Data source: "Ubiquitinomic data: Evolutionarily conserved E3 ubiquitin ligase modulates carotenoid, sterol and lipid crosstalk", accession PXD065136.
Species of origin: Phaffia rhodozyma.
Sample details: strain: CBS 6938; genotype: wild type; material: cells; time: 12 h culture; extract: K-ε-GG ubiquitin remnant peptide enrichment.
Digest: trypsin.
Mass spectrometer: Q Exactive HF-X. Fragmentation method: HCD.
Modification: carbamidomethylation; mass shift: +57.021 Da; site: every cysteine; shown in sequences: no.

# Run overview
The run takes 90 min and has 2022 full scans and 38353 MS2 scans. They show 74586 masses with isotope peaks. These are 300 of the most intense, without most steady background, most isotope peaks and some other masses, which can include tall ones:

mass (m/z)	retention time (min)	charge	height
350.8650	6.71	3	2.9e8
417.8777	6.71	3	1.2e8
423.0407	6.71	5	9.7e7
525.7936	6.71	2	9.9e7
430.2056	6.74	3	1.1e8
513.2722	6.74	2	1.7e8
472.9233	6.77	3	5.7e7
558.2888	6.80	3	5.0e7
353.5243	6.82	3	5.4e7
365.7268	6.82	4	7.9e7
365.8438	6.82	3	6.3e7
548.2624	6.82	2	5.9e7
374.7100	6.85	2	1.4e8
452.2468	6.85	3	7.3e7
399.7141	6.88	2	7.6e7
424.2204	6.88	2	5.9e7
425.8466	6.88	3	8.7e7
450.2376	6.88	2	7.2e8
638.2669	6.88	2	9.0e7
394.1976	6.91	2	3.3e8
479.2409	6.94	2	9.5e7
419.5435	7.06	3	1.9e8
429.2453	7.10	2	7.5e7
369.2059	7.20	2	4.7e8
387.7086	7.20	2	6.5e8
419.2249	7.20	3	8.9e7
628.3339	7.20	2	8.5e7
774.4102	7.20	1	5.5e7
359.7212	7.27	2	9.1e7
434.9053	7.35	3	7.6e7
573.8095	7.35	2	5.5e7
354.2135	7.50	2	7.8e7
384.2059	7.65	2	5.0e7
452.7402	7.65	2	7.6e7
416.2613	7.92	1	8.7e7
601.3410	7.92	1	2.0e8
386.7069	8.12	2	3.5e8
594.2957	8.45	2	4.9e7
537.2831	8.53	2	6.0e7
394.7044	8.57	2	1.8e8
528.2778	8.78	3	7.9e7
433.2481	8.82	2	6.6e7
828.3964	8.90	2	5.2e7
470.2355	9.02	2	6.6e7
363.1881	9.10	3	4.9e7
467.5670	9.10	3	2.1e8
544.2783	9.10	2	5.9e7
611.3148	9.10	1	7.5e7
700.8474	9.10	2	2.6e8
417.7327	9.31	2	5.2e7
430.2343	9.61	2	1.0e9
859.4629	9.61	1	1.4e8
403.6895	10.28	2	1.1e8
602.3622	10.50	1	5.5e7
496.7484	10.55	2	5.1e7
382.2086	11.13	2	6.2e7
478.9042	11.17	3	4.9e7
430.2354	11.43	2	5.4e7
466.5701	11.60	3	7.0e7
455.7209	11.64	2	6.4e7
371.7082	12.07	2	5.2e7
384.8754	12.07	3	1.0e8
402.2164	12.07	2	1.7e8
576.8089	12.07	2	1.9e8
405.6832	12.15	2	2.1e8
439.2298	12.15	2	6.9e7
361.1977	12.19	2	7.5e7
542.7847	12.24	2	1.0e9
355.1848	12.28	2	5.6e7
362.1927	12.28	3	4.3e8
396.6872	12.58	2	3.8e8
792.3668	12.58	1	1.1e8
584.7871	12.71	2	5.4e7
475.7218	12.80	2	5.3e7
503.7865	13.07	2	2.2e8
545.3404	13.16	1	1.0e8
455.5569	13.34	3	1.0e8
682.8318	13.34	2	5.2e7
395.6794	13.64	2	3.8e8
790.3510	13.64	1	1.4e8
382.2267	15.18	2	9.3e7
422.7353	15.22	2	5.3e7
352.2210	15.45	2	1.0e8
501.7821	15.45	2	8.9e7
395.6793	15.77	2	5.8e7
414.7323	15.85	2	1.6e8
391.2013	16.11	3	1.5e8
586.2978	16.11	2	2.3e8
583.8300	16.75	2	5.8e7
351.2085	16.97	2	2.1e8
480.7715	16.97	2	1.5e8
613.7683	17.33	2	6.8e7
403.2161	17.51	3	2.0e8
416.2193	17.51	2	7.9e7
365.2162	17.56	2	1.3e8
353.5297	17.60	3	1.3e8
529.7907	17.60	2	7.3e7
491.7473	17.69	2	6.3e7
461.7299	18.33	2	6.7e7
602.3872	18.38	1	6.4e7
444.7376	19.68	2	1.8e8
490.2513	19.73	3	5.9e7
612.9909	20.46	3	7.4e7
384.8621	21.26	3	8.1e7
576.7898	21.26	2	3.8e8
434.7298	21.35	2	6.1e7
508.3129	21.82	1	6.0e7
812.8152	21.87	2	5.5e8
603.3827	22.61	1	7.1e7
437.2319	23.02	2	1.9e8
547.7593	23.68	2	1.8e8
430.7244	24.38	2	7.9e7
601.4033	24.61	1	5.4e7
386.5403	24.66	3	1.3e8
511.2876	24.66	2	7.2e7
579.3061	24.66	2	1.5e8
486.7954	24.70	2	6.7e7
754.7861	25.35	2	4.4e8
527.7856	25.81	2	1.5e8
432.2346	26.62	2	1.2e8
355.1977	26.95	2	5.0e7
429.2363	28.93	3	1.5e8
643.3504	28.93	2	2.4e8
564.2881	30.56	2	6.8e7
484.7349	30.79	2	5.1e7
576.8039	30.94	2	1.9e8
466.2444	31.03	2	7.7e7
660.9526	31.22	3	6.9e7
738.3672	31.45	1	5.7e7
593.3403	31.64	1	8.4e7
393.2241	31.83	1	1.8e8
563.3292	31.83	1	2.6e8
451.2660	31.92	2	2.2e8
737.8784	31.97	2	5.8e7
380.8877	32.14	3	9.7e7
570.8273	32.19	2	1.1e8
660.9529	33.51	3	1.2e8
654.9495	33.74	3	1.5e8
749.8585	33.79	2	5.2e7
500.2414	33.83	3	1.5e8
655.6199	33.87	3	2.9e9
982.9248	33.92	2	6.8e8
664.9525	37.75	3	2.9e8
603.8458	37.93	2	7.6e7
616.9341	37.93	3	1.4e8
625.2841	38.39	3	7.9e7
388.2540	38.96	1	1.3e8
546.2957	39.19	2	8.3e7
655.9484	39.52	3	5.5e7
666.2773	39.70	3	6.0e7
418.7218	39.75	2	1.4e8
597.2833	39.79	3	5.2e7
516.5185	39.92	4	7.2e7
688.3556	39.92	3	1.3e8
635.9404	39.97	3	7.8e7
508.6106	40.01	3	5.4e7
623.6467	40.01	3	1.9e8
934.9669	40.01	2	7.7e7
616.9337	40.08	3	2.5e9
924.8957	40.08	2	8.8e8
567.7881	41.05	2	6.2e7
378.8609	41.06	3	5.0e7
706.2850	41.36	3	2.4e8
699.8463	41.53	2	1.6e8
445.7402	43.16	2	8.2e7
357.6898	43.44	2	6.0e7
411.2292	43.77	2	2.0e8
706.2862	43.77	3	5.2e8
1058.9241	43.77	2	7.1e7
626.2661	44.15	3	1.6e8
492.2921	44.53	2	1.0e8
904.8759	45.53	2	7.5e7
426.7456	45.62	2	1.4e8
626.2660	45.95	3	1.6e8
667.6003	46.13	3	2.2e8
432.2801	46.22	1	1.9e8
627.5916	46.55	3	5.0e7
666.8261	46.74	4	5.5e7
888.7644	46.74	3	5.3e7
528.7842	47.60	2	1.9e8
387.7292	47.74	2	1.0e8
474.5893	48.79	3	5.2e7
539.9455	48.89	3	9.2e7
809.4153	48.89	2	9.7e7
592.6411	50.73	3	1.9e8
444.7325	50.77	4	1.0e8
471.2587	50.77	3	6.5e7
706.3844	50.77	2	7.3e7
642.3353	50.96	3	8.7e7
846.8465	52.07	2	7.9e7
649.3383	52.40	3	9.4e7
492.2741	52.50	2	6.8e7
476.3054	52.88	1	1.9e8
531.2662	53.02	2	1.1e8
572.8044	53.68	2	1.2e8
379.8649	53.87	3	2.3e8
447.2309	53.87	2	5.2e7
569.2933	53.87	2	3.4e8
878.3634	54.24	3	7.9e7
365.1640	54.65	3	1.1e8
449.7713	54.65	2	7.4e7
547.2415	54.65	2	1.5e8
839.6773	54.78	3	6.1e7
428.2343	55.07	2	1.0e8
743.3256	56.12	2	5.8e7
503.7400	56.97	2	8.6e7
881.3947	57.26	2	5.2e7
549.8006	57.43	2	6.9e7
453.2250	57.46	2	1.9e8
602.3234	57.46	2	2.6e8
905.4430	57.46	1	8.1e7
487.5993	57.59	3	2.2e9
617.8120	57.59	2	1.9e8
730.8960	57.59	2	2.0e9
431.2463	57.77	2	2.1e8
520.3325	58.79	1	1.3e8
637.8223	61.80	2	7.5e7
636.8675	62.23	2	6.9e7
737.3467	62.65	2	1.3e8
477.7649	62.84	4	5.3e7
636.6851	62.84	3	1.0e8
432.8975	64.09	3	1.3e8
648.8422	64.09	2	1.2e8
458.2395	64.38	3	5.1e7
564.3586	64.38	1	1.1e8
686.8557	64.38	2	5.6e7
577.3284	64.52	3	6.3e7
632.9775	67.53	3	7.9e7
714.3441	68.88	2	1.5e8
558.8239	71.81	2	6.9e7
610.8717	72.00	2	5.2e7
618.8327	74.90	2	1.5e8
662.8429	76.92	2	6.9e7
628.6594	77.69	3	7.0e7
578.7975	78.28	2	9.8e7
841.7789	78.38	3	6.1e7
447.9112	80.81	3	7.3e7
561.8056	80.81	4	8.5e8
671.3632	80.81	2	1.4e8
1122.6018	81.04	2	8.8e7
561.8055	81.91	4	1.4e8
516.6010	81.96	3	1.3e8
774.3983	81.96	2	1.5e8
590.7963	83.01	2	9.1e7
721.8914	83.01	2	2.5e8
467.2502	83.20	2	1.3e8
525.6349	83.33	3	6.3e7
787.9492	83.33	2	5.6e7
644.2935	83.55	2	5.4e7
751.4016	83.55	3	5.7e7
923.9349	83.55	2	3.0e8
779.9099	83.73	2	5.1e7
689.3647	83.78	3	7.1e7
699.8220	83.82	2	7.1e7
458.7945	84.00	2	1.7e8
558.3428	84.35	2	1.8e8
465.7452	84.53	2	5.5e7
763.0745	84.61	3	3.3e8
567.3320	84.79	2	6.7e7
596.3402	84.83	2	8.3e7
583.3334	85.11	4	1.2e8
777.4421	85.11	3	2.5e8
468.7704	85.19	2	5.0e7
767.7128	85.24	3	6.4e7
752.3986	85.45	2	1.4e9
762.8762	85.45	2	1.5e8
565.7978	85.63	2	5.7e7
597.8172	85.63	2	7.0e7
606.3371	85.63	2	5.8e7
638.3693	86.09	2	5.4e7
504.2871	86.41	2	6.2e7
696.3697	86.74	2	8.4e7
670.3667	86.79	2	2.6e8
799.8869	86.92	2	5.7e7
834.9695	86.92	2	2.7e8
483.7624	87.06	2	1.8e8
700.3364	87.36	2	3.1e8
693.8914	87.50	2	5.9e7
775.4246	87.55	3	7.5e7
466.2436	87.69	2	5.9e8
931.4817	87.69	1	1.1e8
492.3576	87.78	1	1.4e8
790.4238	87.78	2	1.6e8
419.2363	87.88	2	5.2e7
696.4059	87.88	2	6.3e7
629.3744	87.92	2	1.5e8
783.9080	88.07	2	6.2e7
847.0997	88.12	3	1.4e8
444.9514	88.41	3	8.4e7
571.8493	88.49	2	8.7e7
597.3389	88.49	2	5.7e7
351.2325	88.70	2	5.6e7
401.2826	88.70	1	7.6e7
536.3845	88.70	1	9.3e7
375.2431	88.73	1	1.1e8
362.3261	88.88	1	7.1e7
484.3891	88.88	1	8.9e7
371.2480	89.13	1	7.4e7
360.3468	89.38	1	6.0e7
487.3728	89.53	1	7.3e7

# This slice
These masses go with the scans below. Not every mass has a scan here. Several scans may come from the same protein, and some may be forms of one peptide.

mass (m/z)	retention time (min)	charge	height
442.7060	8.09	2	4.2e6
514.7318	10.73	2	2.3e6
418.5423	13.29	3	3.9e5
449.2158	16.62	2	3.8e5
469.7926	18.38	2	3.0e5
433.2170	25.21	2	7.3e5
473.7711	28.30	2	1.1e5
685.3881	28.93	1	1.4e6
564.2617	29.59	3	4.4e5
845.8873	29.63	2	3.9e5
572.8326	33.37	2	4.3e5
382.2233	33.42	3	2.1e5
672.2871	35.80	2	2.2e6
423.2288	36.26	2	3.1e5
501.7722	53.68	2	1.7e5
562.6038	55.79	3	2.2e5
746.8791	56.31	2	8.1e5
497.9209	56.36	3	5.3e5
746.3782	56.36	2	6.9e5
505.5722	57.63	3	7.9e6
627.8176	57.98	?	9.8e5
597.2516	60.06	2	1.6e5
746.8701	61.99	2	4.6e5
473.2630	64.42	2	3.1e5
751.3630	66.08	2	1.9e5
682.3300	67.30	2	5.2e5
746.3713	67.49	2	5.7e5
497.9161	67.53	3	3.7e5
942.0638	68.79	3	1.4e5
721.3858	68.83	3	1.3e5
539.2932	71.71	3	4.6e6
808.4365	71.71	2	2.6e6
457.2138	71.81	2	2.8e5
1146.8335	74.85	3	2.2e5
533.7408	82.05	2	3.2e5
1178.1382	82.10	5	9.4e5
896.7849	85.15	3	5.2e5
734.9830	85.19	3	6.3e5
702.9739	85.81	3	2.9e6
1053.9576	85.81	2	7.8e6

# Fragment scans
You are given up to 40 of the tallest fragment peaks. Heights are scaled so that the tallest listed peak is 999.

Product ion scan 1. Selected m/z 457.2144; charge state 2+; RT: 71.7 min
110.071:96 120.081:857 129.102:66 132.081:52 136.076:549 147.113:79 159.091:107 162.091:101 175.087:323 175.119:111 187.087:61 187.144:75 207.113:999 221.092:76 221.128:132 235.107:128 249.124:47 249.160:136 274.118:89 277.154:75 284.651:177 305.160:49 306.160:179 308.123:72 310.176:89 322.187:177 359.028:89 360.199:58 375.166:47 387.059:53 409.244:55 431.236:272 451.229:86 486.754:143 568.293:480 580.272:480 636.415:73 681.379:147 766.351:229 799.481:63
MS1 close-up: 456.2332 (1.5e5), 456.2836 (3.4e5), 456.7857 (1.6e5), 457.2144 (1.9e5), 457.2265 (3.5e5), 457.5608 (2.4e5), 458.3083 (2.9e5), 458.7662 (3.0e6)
Peak annotations: 175.119: y1 +R | 431.236: y3 +QQ | 766.351: y6 +TSM(+15.99) | 249.124: b2 +FT | 375.166: y6-NH3++ | 221.128: a2 | 120.081: imm F
Best hit: FTSM(+15.99)QQR
Estimated confidence: probable, 95%
Source protein: Ribosome biogenesis protein NOP53 (A0A0F7SPW4, Phaffia rhodozyma)

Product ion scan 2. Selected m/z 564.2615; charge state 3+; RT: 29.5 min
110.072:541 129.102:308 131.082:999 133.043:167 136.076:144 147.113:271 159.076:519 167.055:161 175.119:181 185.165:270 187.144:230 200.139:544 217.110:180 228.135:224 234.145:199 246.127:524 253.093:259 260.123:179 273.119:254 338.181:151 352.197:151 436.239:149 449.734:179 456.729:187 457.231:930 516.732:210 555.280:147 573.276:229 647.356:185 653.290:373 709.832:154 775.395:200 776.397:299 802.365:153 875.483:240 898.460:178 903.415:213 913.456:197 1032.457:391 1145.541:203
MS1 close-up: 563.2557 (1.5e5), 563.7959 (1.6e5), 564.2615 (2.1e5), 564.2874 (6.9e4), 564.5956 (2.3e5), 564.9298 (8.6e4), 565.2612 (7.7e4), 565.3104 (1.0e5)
Peak annotations: 147.113: y1 +K | 234.145: y2 +S | 436.239: y4 +TT | 802.365: y7 +NHD | 903.415: y8 +T | 1032.457: y9 +E | 516.732: y9++ | 1145.541: y10 +I | 573.276: y10++ | 653.290: y11++ +C | 709.832: y12++ +L | 159.076: b2 +SA | 273.119: b3 +N | 129.102: y1-H2O | 131.082: a2 | 200.139: NL-CO internal | 228.135: NL internal | 253.093: HD internal | 110.072: imm H | 133.043: imm C(cam)
Best hit: SANLCIETNHDTTSK
Estimated confidence: confident, 99%
Source protein: Uncharacterized protein (A0A0F7SHM0, Phaffia rhodozyma)

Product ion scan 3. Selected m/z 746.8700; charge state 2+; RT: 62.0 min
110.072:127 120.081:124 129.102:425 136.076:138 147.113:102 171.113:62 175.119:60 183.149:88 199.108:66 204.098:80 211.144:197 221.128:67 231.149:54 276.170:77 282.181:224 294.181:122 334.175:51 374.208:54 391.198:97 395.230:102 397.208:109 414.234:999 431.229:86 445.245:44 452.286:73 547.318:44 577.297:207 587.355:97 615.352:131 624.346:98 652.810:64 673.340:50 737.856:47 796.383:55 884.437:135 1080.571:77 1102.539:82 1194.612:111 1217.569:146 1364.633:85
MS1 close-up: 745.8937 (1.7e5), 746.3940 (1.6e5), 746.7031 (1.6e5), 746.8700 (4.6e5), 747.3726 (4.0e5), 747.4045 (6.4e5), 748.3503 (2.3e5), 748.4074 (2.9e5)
Peak annotations: 147.113: y1 +K | 294.181: y2 +F | 395.230: y3 +T | 1102.539: y10 | 1217.569: y11 +N(+0.98) | 1364.633: y12 +F | 276.170: b2 +KF | 391.198: b3 +N(+0.98) | 129.102: y1-H2O | 547.318: y5-H2O | 120.081: imm F | 136.076: imm Y
Best hit: KFN(+0.98)GDTYTAVTFK
Estimated confidence: confident, 99%
Source protein: Uncharacterized protein (A0A0F7SFN9, Phaffia rhodozyma)

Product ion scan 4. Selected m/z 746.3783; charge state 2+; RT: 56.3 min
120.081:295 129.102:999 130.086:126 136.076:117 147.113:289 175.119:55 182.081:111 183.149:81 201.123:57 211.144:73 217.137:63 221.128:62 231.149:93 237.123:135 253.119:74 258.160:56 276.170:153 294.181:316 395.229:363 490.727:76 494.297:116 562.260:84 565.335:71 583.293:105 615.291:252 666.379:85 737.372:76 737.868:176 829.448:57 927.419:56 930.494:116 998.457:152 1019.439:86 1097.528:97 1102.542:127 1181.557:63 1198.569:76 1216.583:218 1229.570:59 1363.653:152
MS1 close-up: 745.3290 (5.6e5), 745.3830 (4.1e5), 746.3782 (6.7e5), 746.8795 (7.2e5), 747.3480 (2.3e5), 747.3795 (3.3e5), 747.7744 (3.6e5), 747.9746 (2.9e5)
Compared with scan 3, this peptide measures about 0.98 Da lighter. Recurring here: that scan's b2, y1, y2, y3 and y10. Shifted by that mass: that scan's y11 to 1216.583, y12 to 1363.653.
Peak annotations: 147.113: y1 +K | 294.181: y2 +F | 395.229: y3 +T | 494.297: y4 +V | 565.335: y5 +A | 666.379: y6 +T | 829.448: y7 +Y | 930.494: y8 +T | 1102.542: y10 +GD | 1216.583: y11 +N | 1363.653: y12 +F | 276.170: b2 +KF | 562.260: b5 +NGD | 927.419: b8 +TYT | 998.457: b9 +A | 1097.528: b10 +V | 1198.569: b11 +T | 129.102: y1-H2O | 130.086: y1-NH3 | 258.160: b2-H2O | 490.727: b9-H2O++ | 1181.557: b11-NH3 | 737.372: precursor-H2O++ | 737.868: precursor-NH3++ | 201.123: VT internal | 120.081: imm F | 136.076: imm Y
Best hit: KFNGDTYTAVTFK
Estimated confidence: confident, 99%
Source protein: Uncharacterized protein (A0A0F7SFN9, Phaffia rhodozyma)

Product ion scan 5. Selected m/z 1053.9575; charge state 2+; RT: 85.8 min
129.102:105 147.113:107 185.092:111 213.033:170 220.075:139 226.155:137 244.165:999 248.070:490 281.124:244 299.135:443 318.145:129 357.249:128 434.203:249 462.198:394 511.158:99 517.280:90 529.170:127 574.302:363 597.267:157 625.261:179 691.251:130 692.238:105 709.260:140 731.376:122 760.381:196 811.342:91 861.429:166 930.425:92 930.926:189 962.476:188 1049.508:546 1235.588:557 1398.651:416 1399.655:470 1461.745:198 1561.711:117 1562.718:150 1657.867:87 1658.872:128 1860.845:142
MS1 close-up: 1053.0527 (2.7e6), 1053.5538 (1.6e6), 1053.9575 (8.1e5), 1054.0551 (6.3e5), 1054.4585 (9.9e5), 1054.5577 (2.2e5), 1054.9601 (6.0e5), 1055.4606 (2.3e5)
Peak annotations: 147.113: y1 +K | 244.165: y2 +P | 357.249: y3 +I | 517.280: y4 +C | 574.302: y5 +G | 760.381: y6 +W | 861.429: y7 +T | 962.476: y8 +T | 1049.508: y9 +S | 1235.588: y10 +W | 1398.651: y11 +Y | 1561.711: y12 +Y | 930.425: y15++ +PSN | 248.070: b2 +SC | 709.260: b6 | 129.102: y1-H2O | 226.155: y2-H2O | 529.170: b5-NH3 | 691.251: b6-H2O | 692.238: b6-NH3 | 220.075: a2 | 185.092: PS internal | 281.124: PSN-H2O internal | 299.135: PSN internal | 462.198: PSNY internal | 625.261: PSNYY internal | 811.342: PSNYYW internal | 930.926: y15++ isotope | 1399.655: y11 isotope | 1562.718: y12 isotope
Best hit: SCPSNYYWSTTWGCIPK
Estimated confidence: confident, 99%
Source protein: Uncharacterized protein (A0A0F7SHM0, Phaffia rhodozyma)

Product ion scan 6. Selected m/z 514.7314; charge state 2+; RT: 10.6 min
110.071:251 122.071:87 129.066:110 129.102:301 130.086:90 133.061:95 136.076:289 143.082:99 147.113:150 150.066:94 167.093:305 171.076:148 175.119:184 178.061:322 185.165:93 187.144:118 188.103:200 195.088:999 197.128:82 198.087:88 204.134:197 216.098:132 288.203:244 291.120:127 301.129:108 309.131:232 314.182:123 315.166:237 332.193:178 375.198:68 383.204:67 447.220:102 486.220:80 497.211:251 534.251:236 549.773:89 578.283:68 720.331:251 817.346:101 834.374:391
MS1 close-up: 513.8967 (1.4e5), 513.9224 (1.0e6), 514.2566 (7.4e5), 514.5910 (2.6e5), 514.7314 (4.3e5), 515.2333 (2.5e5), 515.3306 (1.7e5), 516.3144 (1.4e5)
Peak annotations: 147.113: y1 +K | 204.134: y2 +G | 332.193: y3 +Q | 447.220: y4 +D | 534.251: y5 +S | 720.331: y6 +W | 834.374: y7 +N | 486.220: y8++ +H | 195.088: b2 +GH | 309.131: b3 +N | 129.102: y1-H2O | 130.086: y1-NH3 | 314.182: y3-H2O | 315.166: y3-NH3 | 817.346: y7-NH3 | 291.120: b3-H2O | 167.093: a2 | 301.129: NW internal | 110.071: imm H
Best hit: GHNWSDQGK
Estimated confidence: confident, 99%
Source protein: Uncharacterized protein (A0A0F7SHM0, Phaffia rhodozyma)

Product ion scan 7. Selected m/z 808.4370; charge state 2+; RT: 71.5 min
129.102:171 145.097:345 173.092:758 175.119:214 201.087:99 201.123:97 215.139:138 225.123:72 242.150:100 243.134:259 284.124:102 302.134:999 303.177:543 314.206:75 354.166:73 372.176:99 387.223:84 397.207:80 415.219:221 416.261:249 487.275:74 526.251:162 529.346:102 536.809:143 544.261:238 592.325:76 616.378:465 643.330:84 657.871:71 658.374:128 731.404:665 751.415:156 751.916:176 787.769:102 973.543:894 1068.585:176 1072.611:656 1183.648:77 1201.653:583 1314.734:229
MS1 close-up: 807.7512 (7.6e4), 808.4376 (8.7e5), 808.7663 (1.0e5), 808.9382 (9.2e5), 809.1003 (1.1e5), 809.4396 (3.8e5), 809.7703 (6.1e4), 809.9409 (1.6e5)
Peak annotations: 175.119: y1 +R | 303.177: y3 +GA | 416.261: y4 +L | 529.346: y5 +L | 616.378: y6 +S | 731.404: y7 +D | 973.543: y8 +K(+114.04) | 487.275: y8++ | 1072.611: y9 +V | 536.809: y9++ | 1201.653: y10 +E | 1314.734: y11 +L | 657.871: y11++ | 173.092: b2 +TA | 302.134: b3 +E | 415.219: b4 +L | 544.261: b5 +E | 643.330: b6 +V | 1183.648: y10-H2O | 592.325: y10-H2O++ | 284.124: b3-H2O | 397.207: b4-H2O | 526.251: b5-H2O | 145.097: a2 | 387.223: a4 | 201.087: AE internal | 201.123: SL internal | 215.139: EL-CO internal | 225.123: EL-H2O internal | 242.150: LGA internal | 243.134: EL internal | 314.206: SLL internal | 354.166: ELE-H2O internal | 372.176: ELE internal
Best hit: TAELEVK(+114.04)DSLLGAR
Estimated confidence: confident, 99%
Source protein: GDP-mannose transporter (A0A0F7SI83, Phaffia rhodozyma)

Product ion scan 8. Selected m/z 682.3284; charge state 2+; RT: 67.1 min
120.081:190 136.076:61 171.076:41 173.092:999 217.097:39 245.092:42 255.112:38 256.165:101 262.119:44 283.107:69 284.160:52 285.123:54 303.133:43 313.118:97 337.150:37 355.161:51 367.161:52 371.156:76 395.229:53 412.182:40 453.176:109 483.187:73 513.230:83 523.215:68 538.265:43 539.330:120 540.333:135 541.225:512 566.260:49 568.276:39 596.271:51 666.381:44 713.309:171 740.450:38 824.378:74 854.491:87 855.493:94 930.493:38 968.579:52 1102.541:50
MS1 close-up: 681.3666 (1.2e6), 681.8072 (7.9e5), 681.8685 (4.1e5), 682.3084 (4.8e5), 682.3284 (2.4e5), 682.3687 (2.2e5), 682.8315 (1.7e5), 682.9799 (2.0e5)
Relative to scan 4, this peptide measures about 128.10 Da lighter. Shared peaks include that scan's y3, y6, y8 and y10.
Peak annotations: 395.229: y3 +TFK | 666.381: y6 +TAV | 930.493: y8 +TY | 1102.541: y10 +GD | 262.119: b2 +FN | 245.092: b2-NH3 | 120.081: imm F | 136.076: imm Y
Best hit: FNGDTYTAVTFK
Estimated confidence: probable, 90%
Source protein: Uncharacterized protein (A0A0F7SFN9, Phaffia rhodozyma)

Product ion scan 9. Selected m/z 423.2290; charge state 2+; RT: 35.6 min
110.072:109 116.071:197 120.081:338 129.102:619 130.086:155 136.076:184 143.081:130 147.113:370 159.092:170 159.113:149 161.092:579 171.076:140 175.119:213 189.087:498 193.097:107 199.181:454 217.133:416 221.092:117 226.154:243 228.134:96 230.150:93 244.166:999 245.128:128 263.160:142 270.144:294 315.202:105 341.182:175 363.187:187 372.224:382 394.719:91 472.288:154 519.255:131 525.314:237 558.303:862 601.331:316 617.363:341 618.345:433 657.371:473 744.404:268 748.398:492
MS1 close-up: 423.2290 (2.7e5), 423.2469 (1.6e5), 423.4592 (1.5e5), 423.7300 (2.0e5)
Peak annotations: 147.113: y1 +K | 244.166: y2 +P | 315.202: y3 +A | 372.224: y4 +G | 558.303: y5 +W | 657.371: y6 +V | 744.404: y7 +S | 189.087: b2 +TS | 129.102: y1-H2O | 130.086: y1-NH3 | 226.154: y2-H2O | 171.076: b2-H2O | 270.144: b3-H2O | 161.092: a2 | 159.092: imm W
Best hit: TSVWGAPK
Estimated confidence: confident, 99%
Source protein: Uncharacterized protein (A0A0F7SXY7, Phaffia rhodozyma)

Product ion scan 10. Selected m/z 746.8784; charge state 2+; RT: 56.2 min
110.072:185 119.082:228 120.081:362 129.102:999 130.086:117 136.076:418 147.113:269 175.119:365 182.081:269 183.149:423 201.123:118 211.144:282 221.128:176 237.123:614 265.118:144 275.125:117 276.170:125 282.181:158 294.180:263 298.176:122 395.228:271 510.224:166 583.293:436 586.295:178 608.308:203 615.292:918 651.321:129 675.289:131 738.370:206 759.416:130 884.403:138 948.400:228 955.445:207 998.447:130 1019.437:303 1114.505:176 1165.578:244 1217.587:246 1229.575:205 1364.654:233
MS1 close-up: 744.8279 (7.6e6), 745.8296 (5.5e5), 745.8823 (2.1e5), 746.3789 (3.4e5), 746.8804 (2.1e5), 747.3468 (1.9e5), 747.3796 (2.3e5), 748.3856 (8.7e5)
Peak annotations: 147.113: y1 +K | 294.180: y2 +F | 395.228: y3 +T | 276.170: b2 +KF | 129.102: y1-H2O | 130.086: y1-NH3 | 120.081: imm F | 136.076: imm Y
Best hit: KFNGDTYTAVTFK isolated at M+1
Estimated confidence: probable, 85%
Close rivals: something else (unlikely, 15%)
Source protein: Uncharacterized protein (A0A0F7SFN9, Phaffia rhodozyma)

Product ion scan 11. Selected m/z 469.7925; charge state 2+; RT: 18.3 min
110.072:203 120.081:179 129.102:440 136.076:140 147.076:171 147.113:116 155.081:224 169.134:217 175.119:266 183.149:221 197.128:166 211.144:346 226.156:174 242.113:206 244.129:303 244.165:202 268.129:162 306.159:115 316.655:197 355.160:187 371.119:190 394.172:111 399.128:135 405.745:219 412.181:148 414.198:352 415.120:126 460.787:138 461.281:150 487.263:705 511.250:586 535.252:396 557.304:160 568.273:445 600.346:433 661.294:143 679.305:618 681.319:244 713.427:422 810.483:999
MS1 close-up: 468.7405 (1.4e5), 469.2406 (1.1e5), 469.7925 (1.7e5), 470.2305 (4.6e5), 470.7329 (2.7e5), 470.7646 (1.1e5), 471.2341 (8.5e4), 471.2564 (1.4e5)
Peak annotations: 175.119: y1 +R | 487.263: y4 +PQS | 600.346: y5 +I | 713.427: y6 +I | 810.483: y7 +P | 405.745: y7++ | 226.156: b2 +KP | 460.787: precursor-H2O++ | 461.281: precursor-NH3++
Best hit: KPIIPQSR
Estimated confidence: confident, 99%
Source protein: Ribosome biogenesis protein NOP53 (A0A0F7SPW4, Phaffia rhodozyma)

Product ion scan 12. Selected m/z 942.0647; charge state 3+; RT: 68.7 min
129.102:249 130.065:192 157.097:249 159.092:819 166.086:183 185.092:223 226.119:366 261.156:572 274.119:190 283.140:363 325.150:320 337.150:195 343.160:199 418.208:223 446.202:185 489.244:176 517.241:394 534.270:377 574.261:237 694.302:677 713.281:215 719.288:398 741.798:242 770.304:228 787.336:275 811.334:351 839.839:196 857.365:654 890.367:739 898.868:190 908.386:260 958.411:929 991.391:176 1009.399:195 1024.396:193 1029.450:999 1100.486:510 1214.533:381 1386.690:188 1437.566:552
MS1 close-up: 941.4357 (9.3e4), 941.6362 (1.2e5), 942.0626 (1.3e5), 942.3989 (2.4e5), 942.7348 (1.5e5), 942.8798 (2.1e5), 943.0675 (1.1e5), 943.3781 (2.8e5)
Peak annotations: 261.156: y2 +NK | 534.270: y4 +CI | 694.302: y5 +C | 857.365: y6 +Y | 958.411: y7 +T | 1029.450: y8 +A | 1100.486: y9 +A | 1214.533: y10 +N | 908.386: y16++ | 283.140: b3 +GPQ | 446.202: b4 +Y | 517.241: b5 +A | 574.261: b6 +G | 1009.399: b10 | 129.102: y1-H2O | 991.391: b10-H2O | 418.208: a4 | 489.244: a5 | 157.097: PS-CO internal | 185.092: PS internal | 226.119: PQ internal | 274.119: SW internal | 159.092: imm W
Best hit: GPQYAGSTSCPSGSSWNAATYCCINK
Estimated confidence: confident, 99%
Source protein: Uncharacterized protein (A0A0F7SHM0, Phaffia rhodozyma)

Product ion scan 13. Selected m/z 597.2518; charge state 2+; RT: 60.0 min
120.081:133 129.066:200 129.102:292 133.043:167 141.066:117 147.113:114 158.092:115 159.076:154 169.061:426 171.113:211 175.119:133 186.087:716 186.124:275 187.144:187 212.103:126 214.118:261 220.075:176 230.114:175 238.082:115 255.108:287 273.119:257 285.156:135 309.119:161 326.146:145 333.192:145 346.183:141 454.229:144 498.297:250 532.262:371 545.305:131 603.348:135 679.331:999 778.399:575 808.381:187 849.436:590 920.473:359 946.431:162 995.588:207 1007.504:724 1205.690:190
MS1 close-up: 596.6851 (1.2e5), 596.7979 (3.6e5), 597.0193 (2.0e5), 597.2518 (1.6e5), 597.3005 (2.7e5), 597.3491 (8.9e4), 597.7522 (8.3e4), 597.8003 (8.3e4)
Peak annotations: 147.113: y1 +K | 333.192: y2 +W | 946.431: y7 | 129.102: y1-H2O | 133.043: a1 | 220.075: a2 | 120.081: imm F
Best hit: CSSSEFYWK
Estimated confidence: probable, 90%
Source protein: Uncharacterized protein (A0A0F7SHM0, Phaffia rhodozyma)
Probably mixed in: GQSAAVFWNGR (2+, m/z 596.80): 175.119: y1 | 186.087: b2 | 273.119: b3 | 346.183: y3 | 532.262: y4 | 679.331: y5 | 778.399: y6 | 849.436: y7 | 920.473: y8 | 1007.504: y9

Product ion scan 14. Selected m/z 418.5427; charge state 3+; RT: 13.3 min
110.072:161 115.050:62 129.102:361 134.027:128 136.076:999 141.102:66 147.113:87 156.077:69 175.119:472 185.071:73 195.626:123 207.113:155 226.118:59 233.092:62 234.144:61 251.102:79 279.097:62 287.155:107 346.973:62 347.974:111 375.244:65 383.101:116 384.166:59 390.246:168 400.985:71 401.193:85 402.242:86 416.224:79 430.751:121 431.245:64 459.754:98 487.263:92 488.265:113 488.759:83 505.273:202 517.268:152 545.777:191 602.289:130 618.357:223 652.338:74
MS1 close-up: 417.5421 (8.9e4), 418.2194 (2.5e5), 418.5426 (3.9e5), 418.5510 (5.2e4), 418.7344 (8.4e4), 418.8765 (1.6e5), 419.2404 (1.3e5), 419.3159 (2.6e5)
Peak annotations: 175.119: y1 +R | 390.246: y3 +SK | 195.626: y3++ | 505.273: y4 +D | 618.357: y5 +L | 430.751: y6++ +K(+114.04) | 488.265: y7++ +D | 545.777: y8++ +D | 279.097: b2 +YD | 487.263: y4-H2O | 251.102: a2 | 136.076: imm Y
Best hit: YDDK(+114.04)LDSKR
Estimated confidence: confident, 99%
Source protein: Amino acid transporter (A0A0F7SYK0, Phaffia rhodozyma)

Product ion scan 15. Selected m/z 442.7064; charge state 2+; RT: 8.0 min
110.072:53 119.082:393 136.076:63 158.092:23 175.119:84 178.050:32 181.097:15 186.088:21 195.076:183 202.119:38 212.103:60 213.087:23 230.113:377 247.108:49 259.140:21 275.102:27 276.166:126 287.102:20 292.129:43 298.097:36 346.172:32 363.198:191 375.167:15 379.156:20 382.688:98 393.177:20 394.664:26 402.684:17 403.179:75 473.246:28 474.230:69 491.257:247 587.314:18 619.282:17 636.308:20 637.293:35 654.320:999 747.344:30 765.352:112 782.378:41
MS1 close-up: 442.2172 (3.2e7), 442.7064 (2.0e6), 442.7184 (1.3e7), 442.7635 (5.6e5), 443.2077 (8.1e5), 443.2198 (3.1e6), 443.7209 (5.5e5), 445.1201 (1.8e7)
Peak annotations: 175.119: y1 +R | 276.166: y2 +T | 587.314: y5 +VPD | 747.344: y6 +C | 298.097: b2 +HC | 158.092: y1-NH3 | 259.140: y2-NH3 | 379.156: b3-H2O | 110.072: imm H
Best hit: HCVPDTR
Estimated confidence: probable, 90%
Source protein: Uncharacterized protein (A0A0F7SHM0, Phaffia rhodozyma)

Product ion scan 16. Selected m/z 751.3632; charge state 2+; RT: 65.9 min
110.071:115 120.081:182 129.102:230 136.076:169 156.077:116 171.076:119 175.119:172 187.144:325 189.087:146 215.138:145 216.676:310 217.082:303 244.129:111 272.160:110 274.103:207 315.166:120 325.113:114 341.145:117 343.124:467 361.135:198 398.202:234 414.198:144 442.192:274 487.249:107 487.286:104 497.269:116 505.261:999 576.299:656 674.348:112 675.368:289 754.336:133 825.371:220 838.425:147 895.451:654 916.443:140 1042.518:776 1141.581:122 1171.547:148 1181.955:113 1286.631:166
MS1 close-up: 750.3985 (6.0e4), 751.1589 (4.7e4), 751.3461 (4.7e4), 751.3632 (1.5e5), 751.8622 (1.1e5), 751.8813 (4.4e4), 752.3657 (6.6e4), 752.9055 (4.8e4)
Peak annotations: 505.261: y5 | 576.299: y6 +A | 675.368: y7 +V | 838.425: y8 +Y | 895.451: y9 +G | 1042.518: y10 +F | 1141.581: y11 +V | 217.082: b2 +TD | 274.103: b3 +G | 361.135: b4 +S | 129.102: y1-H2O | 487.249: y5-H2O | 343.124: b4-H2O | 442.192: b5-H2O | 189.087: a2 | 244.129: GSV internal | 120.081: imm F | 136.076: imm Y
Best hit: TDGSVFGYVAPSSSK
Estimated confidence: confident, 99%
Source protein: Uncharacterized protein (A0A0F7SFN9, Phaffia rhodozyma)

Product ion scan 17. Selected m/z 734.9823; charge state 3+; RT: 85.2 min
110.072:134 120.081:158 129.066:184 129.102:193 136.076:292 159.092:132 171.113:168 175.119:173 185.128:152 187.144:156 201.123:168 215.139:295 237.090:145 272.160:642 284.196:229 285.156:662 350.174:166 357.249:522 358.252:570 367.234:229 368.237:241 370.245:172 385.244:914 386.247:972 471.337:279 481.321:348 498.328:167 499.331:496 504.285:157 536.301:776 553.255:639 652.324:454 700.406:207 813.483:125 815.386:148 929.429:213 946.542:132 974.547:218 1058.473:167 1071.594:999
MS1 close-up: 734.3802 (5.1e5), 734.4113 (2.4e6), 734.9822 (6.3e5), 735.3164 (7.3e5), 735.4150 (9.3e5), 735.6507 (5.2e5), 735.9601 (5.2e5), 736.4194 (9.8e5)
Peak annotations: 175.119: y1 +R | 553.255: y4 +FCA | 652.324: y5 +V | 815.386: y6 +Y | 929.429: y7 +N | 1058.473: y8 +E | 110.072: imm H | 120.081: imm F | 136.076: imm Y | 159.092: imm W
Best hit: ECSTSGHSWLENYVFCAR
Estimated confidence: probable, 90%
Source protein: Uncharacterized protein (A0A0F7SHM0, Phaffia rhodozyma)

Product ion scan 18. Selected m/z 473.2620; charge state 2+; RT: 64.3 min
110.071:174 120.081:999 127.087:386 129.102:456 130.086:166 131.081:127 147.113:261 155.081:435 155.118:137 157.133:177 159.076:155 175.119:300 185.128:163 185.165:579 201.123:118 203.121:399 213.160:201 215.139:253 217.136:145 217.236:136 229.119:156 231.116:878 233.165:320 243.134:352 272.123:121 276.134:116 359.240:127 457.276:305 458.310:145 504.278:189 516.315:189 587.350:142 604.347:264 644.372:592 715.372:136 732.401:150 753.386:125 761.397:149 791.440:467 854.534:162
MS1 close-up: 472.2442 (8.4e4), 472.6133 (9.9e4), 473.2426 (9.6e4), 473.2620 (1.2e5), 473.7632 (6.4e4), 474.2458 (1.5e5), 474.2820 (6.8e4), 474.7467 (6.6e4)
Peak annotations: 175.119: y1 +R | 516.315: y4 +LVE | 587.350: y5 +A | 644.372: y6 +G | 791.440: y7 +F | 155.081: b2 +GP | 753.386: b8-H2O | 127.087: a2 | 276.134: FGA internal | 120.081: imm F
Best hit: GPFGALVER
Estimated confidence: confident, 99%
Source protein: Ribosome biogenesis protein NOP53 (A0A0F7SPW4, Phaffia rhodozyma)

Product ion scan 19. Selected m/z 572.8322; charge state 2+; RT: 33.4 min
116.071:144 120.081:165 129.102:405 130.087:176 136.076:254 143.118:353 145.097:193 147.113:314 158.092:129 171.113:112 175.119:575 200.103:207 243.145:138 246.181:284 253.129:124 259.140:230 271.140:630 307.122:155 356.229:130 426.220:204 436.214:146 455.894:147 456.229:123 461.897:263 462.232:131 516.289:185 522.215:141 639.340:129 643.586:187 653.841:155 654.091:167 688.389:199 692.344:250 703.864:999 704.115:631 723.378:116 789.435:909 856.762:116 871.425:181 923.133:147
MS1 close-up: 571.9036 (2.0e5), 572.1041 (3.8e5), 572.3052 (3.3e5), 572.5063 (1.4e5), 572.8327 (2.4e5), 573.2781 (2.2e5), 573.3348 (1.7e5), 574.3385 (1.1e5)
Peak annotations: 147.113: y1 +K | 246.181: y2 +V | 688.389: y6 | 789.435: y7 +T | 516.289: y8++ +K(+114.04) | 356.229: b2 +LK(+114.04) | 129.102: y1-H2O | 130.087: y1-NH3 | 639.340: b5-H2O
Best hit: LK(+114.04)TAELEVK
Estimated confidence: confident, 99%
Source protein: GDP-mannose transporter (A0A0F7SI83, Phaffia rhodozyma)

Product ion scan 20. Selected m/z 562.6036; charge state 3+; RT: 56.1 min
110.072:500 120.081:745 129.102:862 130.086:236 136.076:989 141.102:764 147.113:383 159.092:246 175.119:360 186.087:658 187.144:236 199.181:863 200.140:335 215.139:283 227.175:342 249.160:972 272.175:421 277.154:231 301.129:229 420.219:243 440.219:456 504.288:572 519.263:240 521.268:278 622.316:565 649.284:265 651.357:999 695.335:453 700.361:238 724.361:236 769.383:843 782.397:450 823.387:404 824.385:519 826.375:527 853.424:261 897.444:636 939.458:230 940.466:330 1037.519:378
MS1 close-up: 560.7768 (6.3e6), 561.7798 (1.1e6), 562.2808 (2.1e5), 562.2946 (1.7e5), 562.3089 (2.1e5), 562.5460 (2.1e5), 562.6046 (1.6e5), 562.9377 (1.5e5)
Peak annotations: 175.119: y1 +R | 504.288: y3 +SK(+114.04) | 651.357: y4 +F | 782.397: y5 +M | 940.466: y7 +SA | 1037.519: y8 +P | 519.263: y8++ | 277.154: b2 +YI | 649.284: b5 +ENE | 249.160: a2 | 120.081: imm F | 136.076: imm Y
Best hit: YIENEPSAMFSK(+114.04)R
Estimated confidence: confident, 99%
Source protein: Uncharacterized protein (A0A0F7SFN9, Phaffia rhodozyma)

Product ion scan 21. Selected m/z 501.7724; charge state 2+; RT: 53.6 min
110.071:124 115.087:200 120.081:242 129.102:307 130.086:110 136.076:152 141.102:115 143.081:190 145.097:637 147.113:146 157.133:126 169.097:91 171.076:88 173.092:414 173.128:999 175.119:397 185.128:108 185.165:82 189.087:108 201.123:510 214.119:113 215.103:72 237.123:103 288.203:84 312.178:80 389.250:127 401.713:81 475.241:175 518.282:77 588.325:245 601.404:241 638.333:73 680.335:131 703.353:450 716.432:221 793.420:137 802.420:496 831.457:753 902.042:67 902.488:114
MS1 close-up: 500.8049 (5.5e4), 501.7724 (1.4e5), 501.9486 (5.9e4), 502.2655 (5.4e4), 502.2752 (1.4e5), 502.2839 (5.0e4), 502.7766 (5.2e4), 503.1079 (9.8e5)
Peak annotations: 175.119: y1 +R | 312.178: y2 +H | 475.241: y3 +Y | 588.325: y4 +L | 703.353: y5 +D | 802.420: y6 +V | 401.713: y6++ | 201.123: b2 +SL | 173.128: a2 | 215.103: VD internal | 110.071: imm H | 136.076: imm Y
Best hit: SLVDLYHR
Estimated confidence: confident, 99%
Source protein: Bluf domain protein (A0A0F7SY49, Phaffia rhodozyma)

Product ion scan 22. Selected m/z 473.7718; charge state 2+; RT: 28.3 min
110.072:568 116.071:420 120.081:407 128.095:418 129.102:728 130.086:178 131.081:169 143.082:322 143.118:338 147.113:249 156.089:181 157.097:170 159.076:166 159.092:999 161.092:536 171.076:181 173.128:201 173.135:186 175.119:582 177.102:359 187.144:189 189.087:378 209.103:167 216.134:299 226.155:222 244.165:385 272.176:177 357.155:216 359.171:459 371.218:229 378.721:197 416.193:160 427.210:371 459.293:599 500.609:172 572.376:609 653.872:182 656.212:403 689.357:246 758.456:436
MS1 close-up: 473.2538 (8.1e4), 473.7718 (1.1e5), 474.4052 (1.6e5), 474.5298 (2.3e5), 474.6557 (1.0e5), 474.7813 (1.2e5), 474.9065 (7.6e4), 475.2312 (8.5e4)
Peak annotations: 147.113: y1 +K | 244.165: y2 +P | 459.293: y4 +SK | 572.376: y5 +L | 758.456: y6 +W | 189.087: b2 +ST | 129.102: y1-H2O | 130.086: y1-NH3 | 226.155: y2-H2O | 371.218: y6-NH3++ | 171.076: b2-H2O | 357.155: b3-H2O | 161.092: a2 | 159.092: imm W
Best hit: STWLSKPK
Estimated confidence: probable, 95%
Source protein: HIT-like domain (A0A0F7SGY3, Phaffia rhodozyma)

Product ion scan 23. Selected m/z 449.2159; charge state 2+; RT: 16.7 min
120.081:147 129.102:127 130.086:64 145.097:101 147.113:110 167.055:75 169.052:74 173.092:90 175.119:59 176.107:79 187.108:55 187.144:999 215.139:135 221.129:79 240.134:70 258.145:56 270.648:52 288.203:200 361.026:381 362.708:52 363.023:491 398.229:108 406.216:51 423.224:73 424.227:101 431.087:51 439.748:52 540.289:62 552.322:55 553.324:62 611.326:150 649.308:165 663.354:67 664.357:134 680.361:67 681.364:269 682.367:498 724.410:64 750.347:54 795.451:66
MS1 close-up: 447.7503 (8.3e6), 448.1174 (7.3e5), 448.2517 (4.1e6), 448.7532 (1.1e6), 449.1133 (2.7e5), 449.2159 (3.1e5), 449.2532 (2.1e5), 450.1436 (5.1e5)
Peak annotations: 175.119: y1 +R | 649.308: y5 | 750.347: y6 +T | 221.129: a2 | 120.081: imm F
Best hit: FTSMQQR
Estimated confidence: probable, 90%
Source protein: Ribosome biogenesis protein NOP53 (A0A0F7SPW4, Phaffia rhodozyma)

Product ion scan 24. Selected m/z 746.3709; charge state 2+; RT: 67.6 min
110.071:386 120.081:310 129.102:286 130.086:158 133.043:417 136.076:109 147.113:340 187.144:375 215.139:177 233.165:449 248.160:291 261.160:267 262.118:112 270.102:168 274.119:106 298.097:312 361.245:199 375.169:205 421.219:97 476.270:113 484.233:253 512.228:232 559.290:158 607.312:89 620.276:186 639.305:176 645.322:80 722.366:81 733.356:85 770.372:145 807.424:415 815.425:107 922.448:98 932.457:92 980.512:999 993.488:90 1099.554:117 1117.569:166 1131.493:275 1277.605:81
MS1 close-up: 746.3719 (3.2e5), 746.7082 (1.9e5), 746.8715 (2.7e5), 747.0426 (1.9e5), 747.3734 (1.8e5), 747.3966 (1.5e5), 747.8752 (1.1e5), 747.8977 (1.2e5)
Peak annotations: 147.113: y1 +K | 248.160: y2 +T | 361.245: y3 +L | 476.270: y4 +D | 607.312: y5 +M | 770.372: y6 +Y | 980.512: y8 +PI | 1117.569: y9 +H | 559.290: y9++ | 1277.605: y10 +C | 639.305: y10++ | 215.139: b2 +TL | 375.169: b3 +C | 512.228: b4 +H | 722.366: b6 +PI | 1131.493: b9 +YMD | 129.102: y1-H2O | 130.086: y1-NH3 | 1099.554: y9-H2O | 187.144: a2 | 484.233: a4 | 270.102: CH-CO internal | 298.097: CH internal | 620.276: PIYMD internal | 733.356: PIYMDL internal | 110.071: imm H | 133.043: imm C(cam) | 136.076: imm Y
Best hit: TLCHPIYMDLTK
Estimated confidence: confident, 99%
Source protein: Peroxisomal ATPase PEX1 (A0A0F7SI42, Phaffia rhodozyma)

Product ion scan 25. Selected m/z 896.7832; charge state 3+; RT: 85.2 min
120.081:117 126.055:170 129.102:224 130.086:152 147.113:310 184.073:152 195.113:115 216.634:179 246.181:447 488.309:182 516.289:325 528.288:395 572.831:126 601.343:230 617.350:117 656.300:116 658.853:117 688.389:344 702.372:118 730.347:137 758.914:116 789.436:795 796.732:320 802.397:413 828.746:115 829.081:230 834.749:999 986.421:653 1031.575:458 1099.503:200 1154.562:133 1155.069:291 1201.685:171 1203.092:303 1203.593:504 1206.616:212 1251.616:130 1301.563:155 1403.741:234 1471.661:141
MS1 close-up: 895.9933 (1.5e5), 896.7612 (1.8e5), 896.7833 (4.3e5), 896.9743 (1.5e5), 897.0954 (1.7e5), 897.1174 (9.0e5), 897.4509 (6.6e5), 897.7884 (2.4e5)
Compared with scan 19, this peptide measures about 1543.68 Da heavier. Recurring here: scan 19's y1, y2, y6, y7 and y8++.
Peak annotations: 147.113: y1 +K | 246.181: y2 +V | 488.309: y4 +LE | 617.350: y5 +E | 688.389: y6 +A | 789.436: y7 +T | 1031.575: y8 +K(+114.04) | 516.289: y8++ | 572.831: y9++ +L | 1201.685: y10 +G | 601.343: y10++ | 658.853: y11++ +D | 1403.741: y12 +S | 702.372: y12++ | 758.914: y13++ +I | 1154.562: y20++ | 1203.092: y21++ +P | 802.397: y21+++ | 1251.616: y22++ +P | 834.749: y22+++ | 129.102: y1-H2O | 130.086: y1-NH3 | 195.113: PP internal | 656.300: PPPNSY internal | 1155.069: y20++ isotope | 1203.593: y21++ isotope
Best hit: VSPPPNSYSQDISDGLK(+114.04)TAELEVK
Estimated confidence: confident, 99%
Source protein: GDP-mannose transporter (A0A0F7SI83, Phaffia rhodozyma)

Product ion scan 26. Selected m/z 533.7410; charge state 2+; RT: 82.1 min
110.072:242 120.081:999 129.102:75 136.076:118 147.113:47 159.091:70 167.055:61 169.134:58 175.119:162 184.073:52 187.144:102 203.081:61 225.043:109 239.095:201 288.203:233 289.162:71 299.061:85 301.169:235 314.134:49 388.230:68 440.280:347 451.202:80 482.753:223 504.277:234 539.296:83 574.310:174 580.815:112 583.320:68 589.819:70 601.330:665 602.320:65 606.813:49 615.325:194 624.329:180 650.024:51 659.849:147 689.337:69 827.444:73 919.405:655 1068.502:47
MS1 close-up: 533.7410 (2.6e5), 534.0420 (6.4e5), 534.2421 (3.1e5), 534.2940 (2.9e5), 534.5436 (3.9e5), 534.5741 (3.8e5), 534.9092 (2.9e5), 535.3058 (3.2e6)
Peak annotations: none
Best hit: unassigned

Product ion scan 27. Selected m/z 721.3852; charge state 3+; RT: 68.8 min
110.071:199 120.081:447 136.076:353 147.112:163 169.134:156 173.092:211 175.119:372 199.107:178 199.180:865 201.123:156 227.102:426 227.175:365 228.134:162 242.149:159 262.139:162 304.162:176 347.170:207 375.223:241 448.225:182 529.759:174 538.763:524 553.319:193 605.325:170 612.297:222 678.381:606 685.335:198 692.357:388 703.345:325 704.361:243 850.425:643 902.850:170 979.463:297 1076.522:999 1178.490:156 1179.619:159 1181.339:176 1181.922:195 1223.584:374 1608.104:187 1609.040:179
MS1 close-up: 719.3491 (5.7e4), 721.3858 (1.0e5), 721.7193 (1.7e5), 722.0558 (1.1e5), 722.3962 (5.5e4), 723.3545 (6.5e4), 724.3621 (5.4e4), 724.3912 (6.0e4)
Peak annotations: 175.119: y1 +R | 304.162: y2 +E | 605.325: y5 +STL | 692.357: y6 +S | 850.425: y8 +SA | 979.463: y9 +E | 1076.522: y10 +P | 538.763: y10++ | 1223.584: y11 +F | 612.297: y11++ | 227.175: b2 +IL | 529.759: y10-H2O++ | 703.345: y13-H2O++ | 199.180: a2 | 199.107: PE-CO internal | 201.123: TV internal | 227.102: PE internal | 120.081: imm F
Best hit: ILAAK(+114.04)QTVFPESASSTLER
Estimated confidence: confident, 99%
Source protein: prephenate dehydrogenase (NADP(+)) (A0A0F7SZ54, Phaffia rhodozyma)

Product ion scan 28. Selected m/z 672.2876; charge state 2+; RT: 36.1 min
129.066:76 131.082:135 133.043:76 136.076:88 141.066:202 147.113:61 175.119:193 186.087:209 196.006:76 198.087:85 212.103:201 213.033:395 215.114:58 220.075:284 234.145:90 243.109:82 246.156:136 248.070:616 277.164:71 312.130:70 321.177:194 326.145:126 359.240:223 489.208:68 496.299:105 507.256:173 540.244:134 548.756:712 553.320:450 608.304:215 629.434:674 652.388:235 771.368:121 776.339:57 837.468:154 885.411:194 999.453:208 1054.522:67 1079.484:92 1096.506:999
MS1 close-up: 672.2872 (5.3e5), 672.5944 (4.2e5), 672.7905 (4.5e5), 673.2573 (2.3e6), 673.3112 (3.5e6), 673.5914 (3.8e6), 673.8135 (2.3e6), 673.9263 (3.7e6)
Peak annotations: 147.113: y1 +K | 234.145: y2 +S | 321.177: y3 +S | 507.256: y4 +W | 608.304: y5 +T | 771.368: y6 +Y | 885.411: y7 +N | 999.453: y8 +N | 1096.506: y9 +P | 548.756: y9++ | 248.070: b2 +SC | 1079.484: y9-NH3 | 540.244: y9-NH3++ | 220.075: a2 | 212.103: PN internal | 326.145: PNN internal | 489.208: PNNY internal | 776.339: PNNYTW internal | 133.043: imm C(cam) | 136.076: imm Y
Best hit: SCPNNYTWSSK
Estimated confidence: confident, 99%
Source protein: Uncharacterized protein (A0A0F7SHM0, Phaffia rhodozyma)

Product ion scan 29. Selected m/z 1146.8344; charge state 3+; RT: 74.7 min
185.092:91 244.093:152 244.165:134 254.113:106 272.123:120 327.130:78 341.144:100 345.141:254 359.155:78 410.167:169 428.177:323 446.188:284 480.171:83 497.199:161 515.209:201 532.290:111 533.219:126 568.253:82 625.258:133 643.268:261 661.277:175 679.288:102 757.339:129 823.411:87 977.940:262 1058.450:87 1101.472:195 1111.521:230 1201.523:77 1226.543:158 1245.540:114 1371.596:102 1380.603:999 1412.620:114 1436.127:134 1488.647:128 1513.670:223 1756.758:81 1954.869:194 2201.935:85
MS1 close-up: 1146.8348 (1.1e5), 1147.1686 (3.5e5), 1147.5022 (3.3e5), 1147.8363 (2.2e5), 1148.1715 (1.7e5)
Peak annotations: 244.165: y2 +PK | 532.290: y4 +CK | 823.411: y6 +YQ | 1111.521: y9 +SSN | 1226.543: y10 +D | 1412.620: y11 +W | 1513.670: y12 +T | 757.339: y12++ | 1756.758: y14 +GW | 1954.869: y16 +PT | 977.940: y16++ | 2201.935: y18 +SC | 1101.472: y18++ | 1201.523: y20++ +SI | 1380.603: y24++ | 679.288: b7 | 1371.596: y24-H2O++ | 1436.127: y25-NH3++ | 244.093: b3-H2O | 345.141: b4-H2O | 446.188: b5-H2O | 533.219: b6-H2O | 661.277: b7-H2O | 185.092: PS internal | 254.113: PSS-H2O internal | 272.123: PSS internal | 359.155: PSSS internal
Best hit: SSSTTSQPSSSSISCPTGWTWDSSNYQCKPK
Estimated confidence: probable, 90%
Source protein: Uncharacterized protein (A0A0F7SHM0, Phaffia rhodozyma)

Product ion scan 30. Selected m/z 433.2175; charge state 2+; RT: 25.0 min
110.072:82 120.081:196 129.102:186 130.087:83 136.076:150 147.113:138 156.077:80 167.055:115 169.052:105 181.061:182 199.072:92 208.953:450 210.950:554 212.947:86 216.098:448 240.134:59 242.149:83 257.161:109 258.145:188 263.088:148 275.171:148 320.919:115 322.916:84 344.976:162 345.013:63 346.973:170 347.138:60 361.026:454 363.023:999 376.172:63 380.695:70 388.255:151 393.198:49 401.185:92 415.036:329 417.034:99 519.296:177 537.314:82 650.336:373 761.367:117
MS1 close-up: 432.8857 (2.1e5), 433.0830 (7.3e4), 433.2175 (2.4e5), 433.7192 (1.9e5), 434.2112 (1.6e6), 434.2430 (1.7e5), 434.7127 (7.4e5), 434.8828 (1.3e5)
Peak annotations: 147.113: y1 +K | 275.171: y2 +Q | 388.255: y3 +L | 519.296: y4 +M | 650.336: y5 +M | 216.098: b2 +SQ | 347.138: b3 +M | 129.102: y1-H2O | 130.087: y1-NH3 | 257.161: y2-H2O | 258.145: y2-NH3 | 761.367: y6-NH3 | 199.072: b2-NH3 | 376.172: MML internal
Best hit: SQMMLQK
Estimated confidence: confident, 99%
Source protein: Ribosome biogenesis protein NOP53 (A0A0F7SPW4, Phaffia rhodozyma)

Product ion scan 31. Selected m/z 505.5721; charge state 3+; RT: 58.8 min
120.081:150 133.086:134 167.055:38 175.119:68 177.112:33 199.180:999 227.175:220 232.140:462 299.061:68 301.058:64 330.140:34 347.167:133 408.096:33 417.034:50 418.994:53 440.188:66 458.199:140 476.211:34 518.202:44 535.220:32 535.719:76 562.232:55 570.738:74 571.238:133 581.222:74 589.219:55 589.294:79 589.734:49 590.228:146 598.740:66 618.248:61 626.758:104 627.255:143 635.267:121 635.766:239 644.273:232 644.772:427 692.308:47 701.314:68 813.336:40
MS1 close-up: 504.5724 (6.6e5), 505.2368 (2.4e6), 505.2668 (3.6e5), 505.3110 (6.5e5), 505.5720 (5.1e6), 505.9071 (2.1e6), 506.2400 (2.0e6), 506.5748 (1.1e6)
Peak annotations: none
Best hit: unknown

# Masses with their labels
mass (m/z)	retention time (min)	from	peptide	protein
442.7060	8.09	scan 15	HCVPDTR	Uncharacterized protein (A0A0F7SHM0)
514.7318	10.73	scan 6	GHNWSDQGK	Uncharacterized protein (A0A0F7SHM0)
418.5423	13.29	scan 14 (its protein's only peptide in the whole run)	YDDK(+114.04)LDSKR	Amino acid transporter (A0A0F7SYK0) (rests on one peptide)
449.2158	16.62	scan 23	FTSMQQR	Ribosome biogenesis protein NOP53 (A0A0F7SPW4)
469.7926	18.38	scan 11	KPIIPQSR	Ribosome biogenesis protein NOP53 (A0A0F7SPW4)
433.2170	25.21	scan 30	SQMMLQK	Ribosome biogenesis protein NOP53 (A0A0F7SPW4)
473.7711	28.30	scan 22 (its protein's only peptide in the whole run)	STWLSKPK	HIT-like domain (A0A0F7SGY3) (rests on one peptide)
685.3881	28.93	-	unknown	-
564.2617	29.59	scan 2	SANLCIETNHDTTSK	Uncharacterized protein (A0A0F7SHM0)
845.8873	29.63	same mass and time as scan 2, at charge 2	SANLCIETNHDTTSK	Uncharacterized protein (A0A0F7SHM0)
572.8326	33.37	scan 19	LK(+114.04)TAELEVK	GDP-mannose transporter (A0A0F7SI83)
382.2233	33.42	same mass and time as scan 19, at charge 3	LK(+114.04)TAELEVK	GDP-mannose transporter (A0A0F7SI83)
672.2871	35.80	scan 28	SCPNNYTWSSK	Uncharacterized protein (A0A0F7SHM0)
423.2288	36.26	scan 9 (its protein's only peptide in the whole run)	TSVWGAPK	Uncharacterized protein (A0A0F7SXY7) (rests on one peptide)
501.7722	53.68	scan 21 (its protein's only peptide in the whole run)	SLVDLYHR	Bluf domain protein (A0A0F7SY49) (rests on one peptide)
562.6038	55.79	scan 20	YIENEPSAMFSK(+114.04)R	Uncharacterized protein (A0A0F7SFN9)
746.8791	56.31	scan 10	KFNGDTYTAVTFK isolated at M+1	Uncharacterized protein (A0A0F7SFN9)
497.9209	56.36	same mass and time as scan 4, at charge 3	KFNGDTYTAVTFK	Uncharacterized protein (A0A0F7SFN9)
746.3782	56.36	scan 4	KFNGDTYTAVTFK	Uncharacterized protein (A0A0F7SFN9)
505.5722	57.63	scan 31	unknown	-
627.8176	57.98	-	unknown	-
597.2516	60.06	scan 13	CSSSEFYWK	Uncharacterized protein (A0A0F7SHM0)
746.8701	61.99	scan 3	KFN(+0.98)GDTYTAVTFK	Uncharacterized protein (A0A0F7SFN9)
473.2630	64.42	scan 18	GPFGALVER	Ribosome biogenesis protein NOP53 (A0A0F7SPW4)
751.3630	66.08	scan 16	TDGSVFGYVAPSSSK	Uncharacterized protein (A0A0F7SFN9)
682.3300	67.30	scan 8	FNGDTYTAVTFK	Uncharacterized protein (A0A0F7SFN9)
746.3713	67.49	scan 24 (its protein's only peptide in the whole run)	TLCHPIYMDLTK	Peroxisomal ATPase PEX1 (A0A0F7SI42) (rests on one peptide)
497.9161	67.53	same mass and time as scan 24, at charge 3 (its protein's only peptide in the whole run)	TLCHPIYMDLTK	Peroxisomal ATPase PEX1 (A0A0F7SI42) (rests on one peptide)
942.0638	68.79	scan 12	GPQYAGSTSCPSGSSWNAATYCCINK	Uncharacterized protein (A0A0F7SHM0)
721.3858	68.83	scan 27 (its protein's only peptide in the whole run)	ILAAK(+114.04)QTVFPESASSTLER	prephenate dehydrogenase (NADP(+)) (A0A0F7SZ54) (rests on one peptide)
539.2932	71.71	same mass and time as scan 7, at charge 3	TAELEVK(+114.04)DSLLGAR	GDP-mannose transporter (A0A0F7SI83)
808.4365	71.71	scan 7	TAELEVK(+114.04)DSLLGAR	GDP-mannose transporter (A0A0F7SI83)
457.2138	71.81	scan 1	FTSM(+15.99)QQR	Ribosome biogenesis protein NOP53 (A0A0F7SPW4)
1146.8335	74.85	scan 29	SSSTTSQPSSSSISCPTGWTWDSSNYQCKPK	Uncharacterized protein (A0A0F7SHM0)
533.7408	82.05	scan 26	unknown	-
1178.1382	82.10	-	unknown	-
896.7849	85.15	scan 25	VSPPPNSYSQDISDGLK(+114.04)TAELEVK	GDP-mannose transporter (A0A0F7SI83)
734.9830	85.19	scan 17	ECSTSGHSWLENYVFCAR	Uncharacterized protein (A0A0F7SHM0)
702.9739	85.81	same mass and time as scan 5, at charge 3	SCPSNYYWSTTWGCIPK	Uncharacterized protein (A0A0F7SHM0)
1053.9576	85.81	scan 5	SCPSNYYWSTTWGCIPK	Uncharacterized protein (A0A0F7SHM0)

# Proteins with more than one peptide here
- Scans 1, 11, 18, 23 and 30: 4 peptides of Ribosome biogenesis protein NOP53 (A0A0F7SPW4, Phaffia rhodozyma). These scans cover residues 128-136, 348-354, 408-414 and 421-428 of its 447 residues.
- Scans 2, 5, 6, 12, 13, 15, 17, 28 and 29: 9 peptides of Uncharacterized protein (A0A0F7SHM0, Phaffia rhodozyma). These scans cover residues 53-83, 94-111, 153-195, 206-229, 236-246, 249-255 and 268-276 of its 298 residues.
- Scans 3, 4, 8, 10, 16 and 20: 4 peptides of Uncharacterized protein (A0A0F7SFN9, Phaffia rhodozyma). These scans cover residues 38-50, 85-99 and 239-251 of its 256 residues.
- Scans 7, 19 and 25: 3 peptides of GDP-mannose transporter (A0A0F7SI83, Phaffia rhodozyma). These scans cover residues 8-38 of its 381 residues.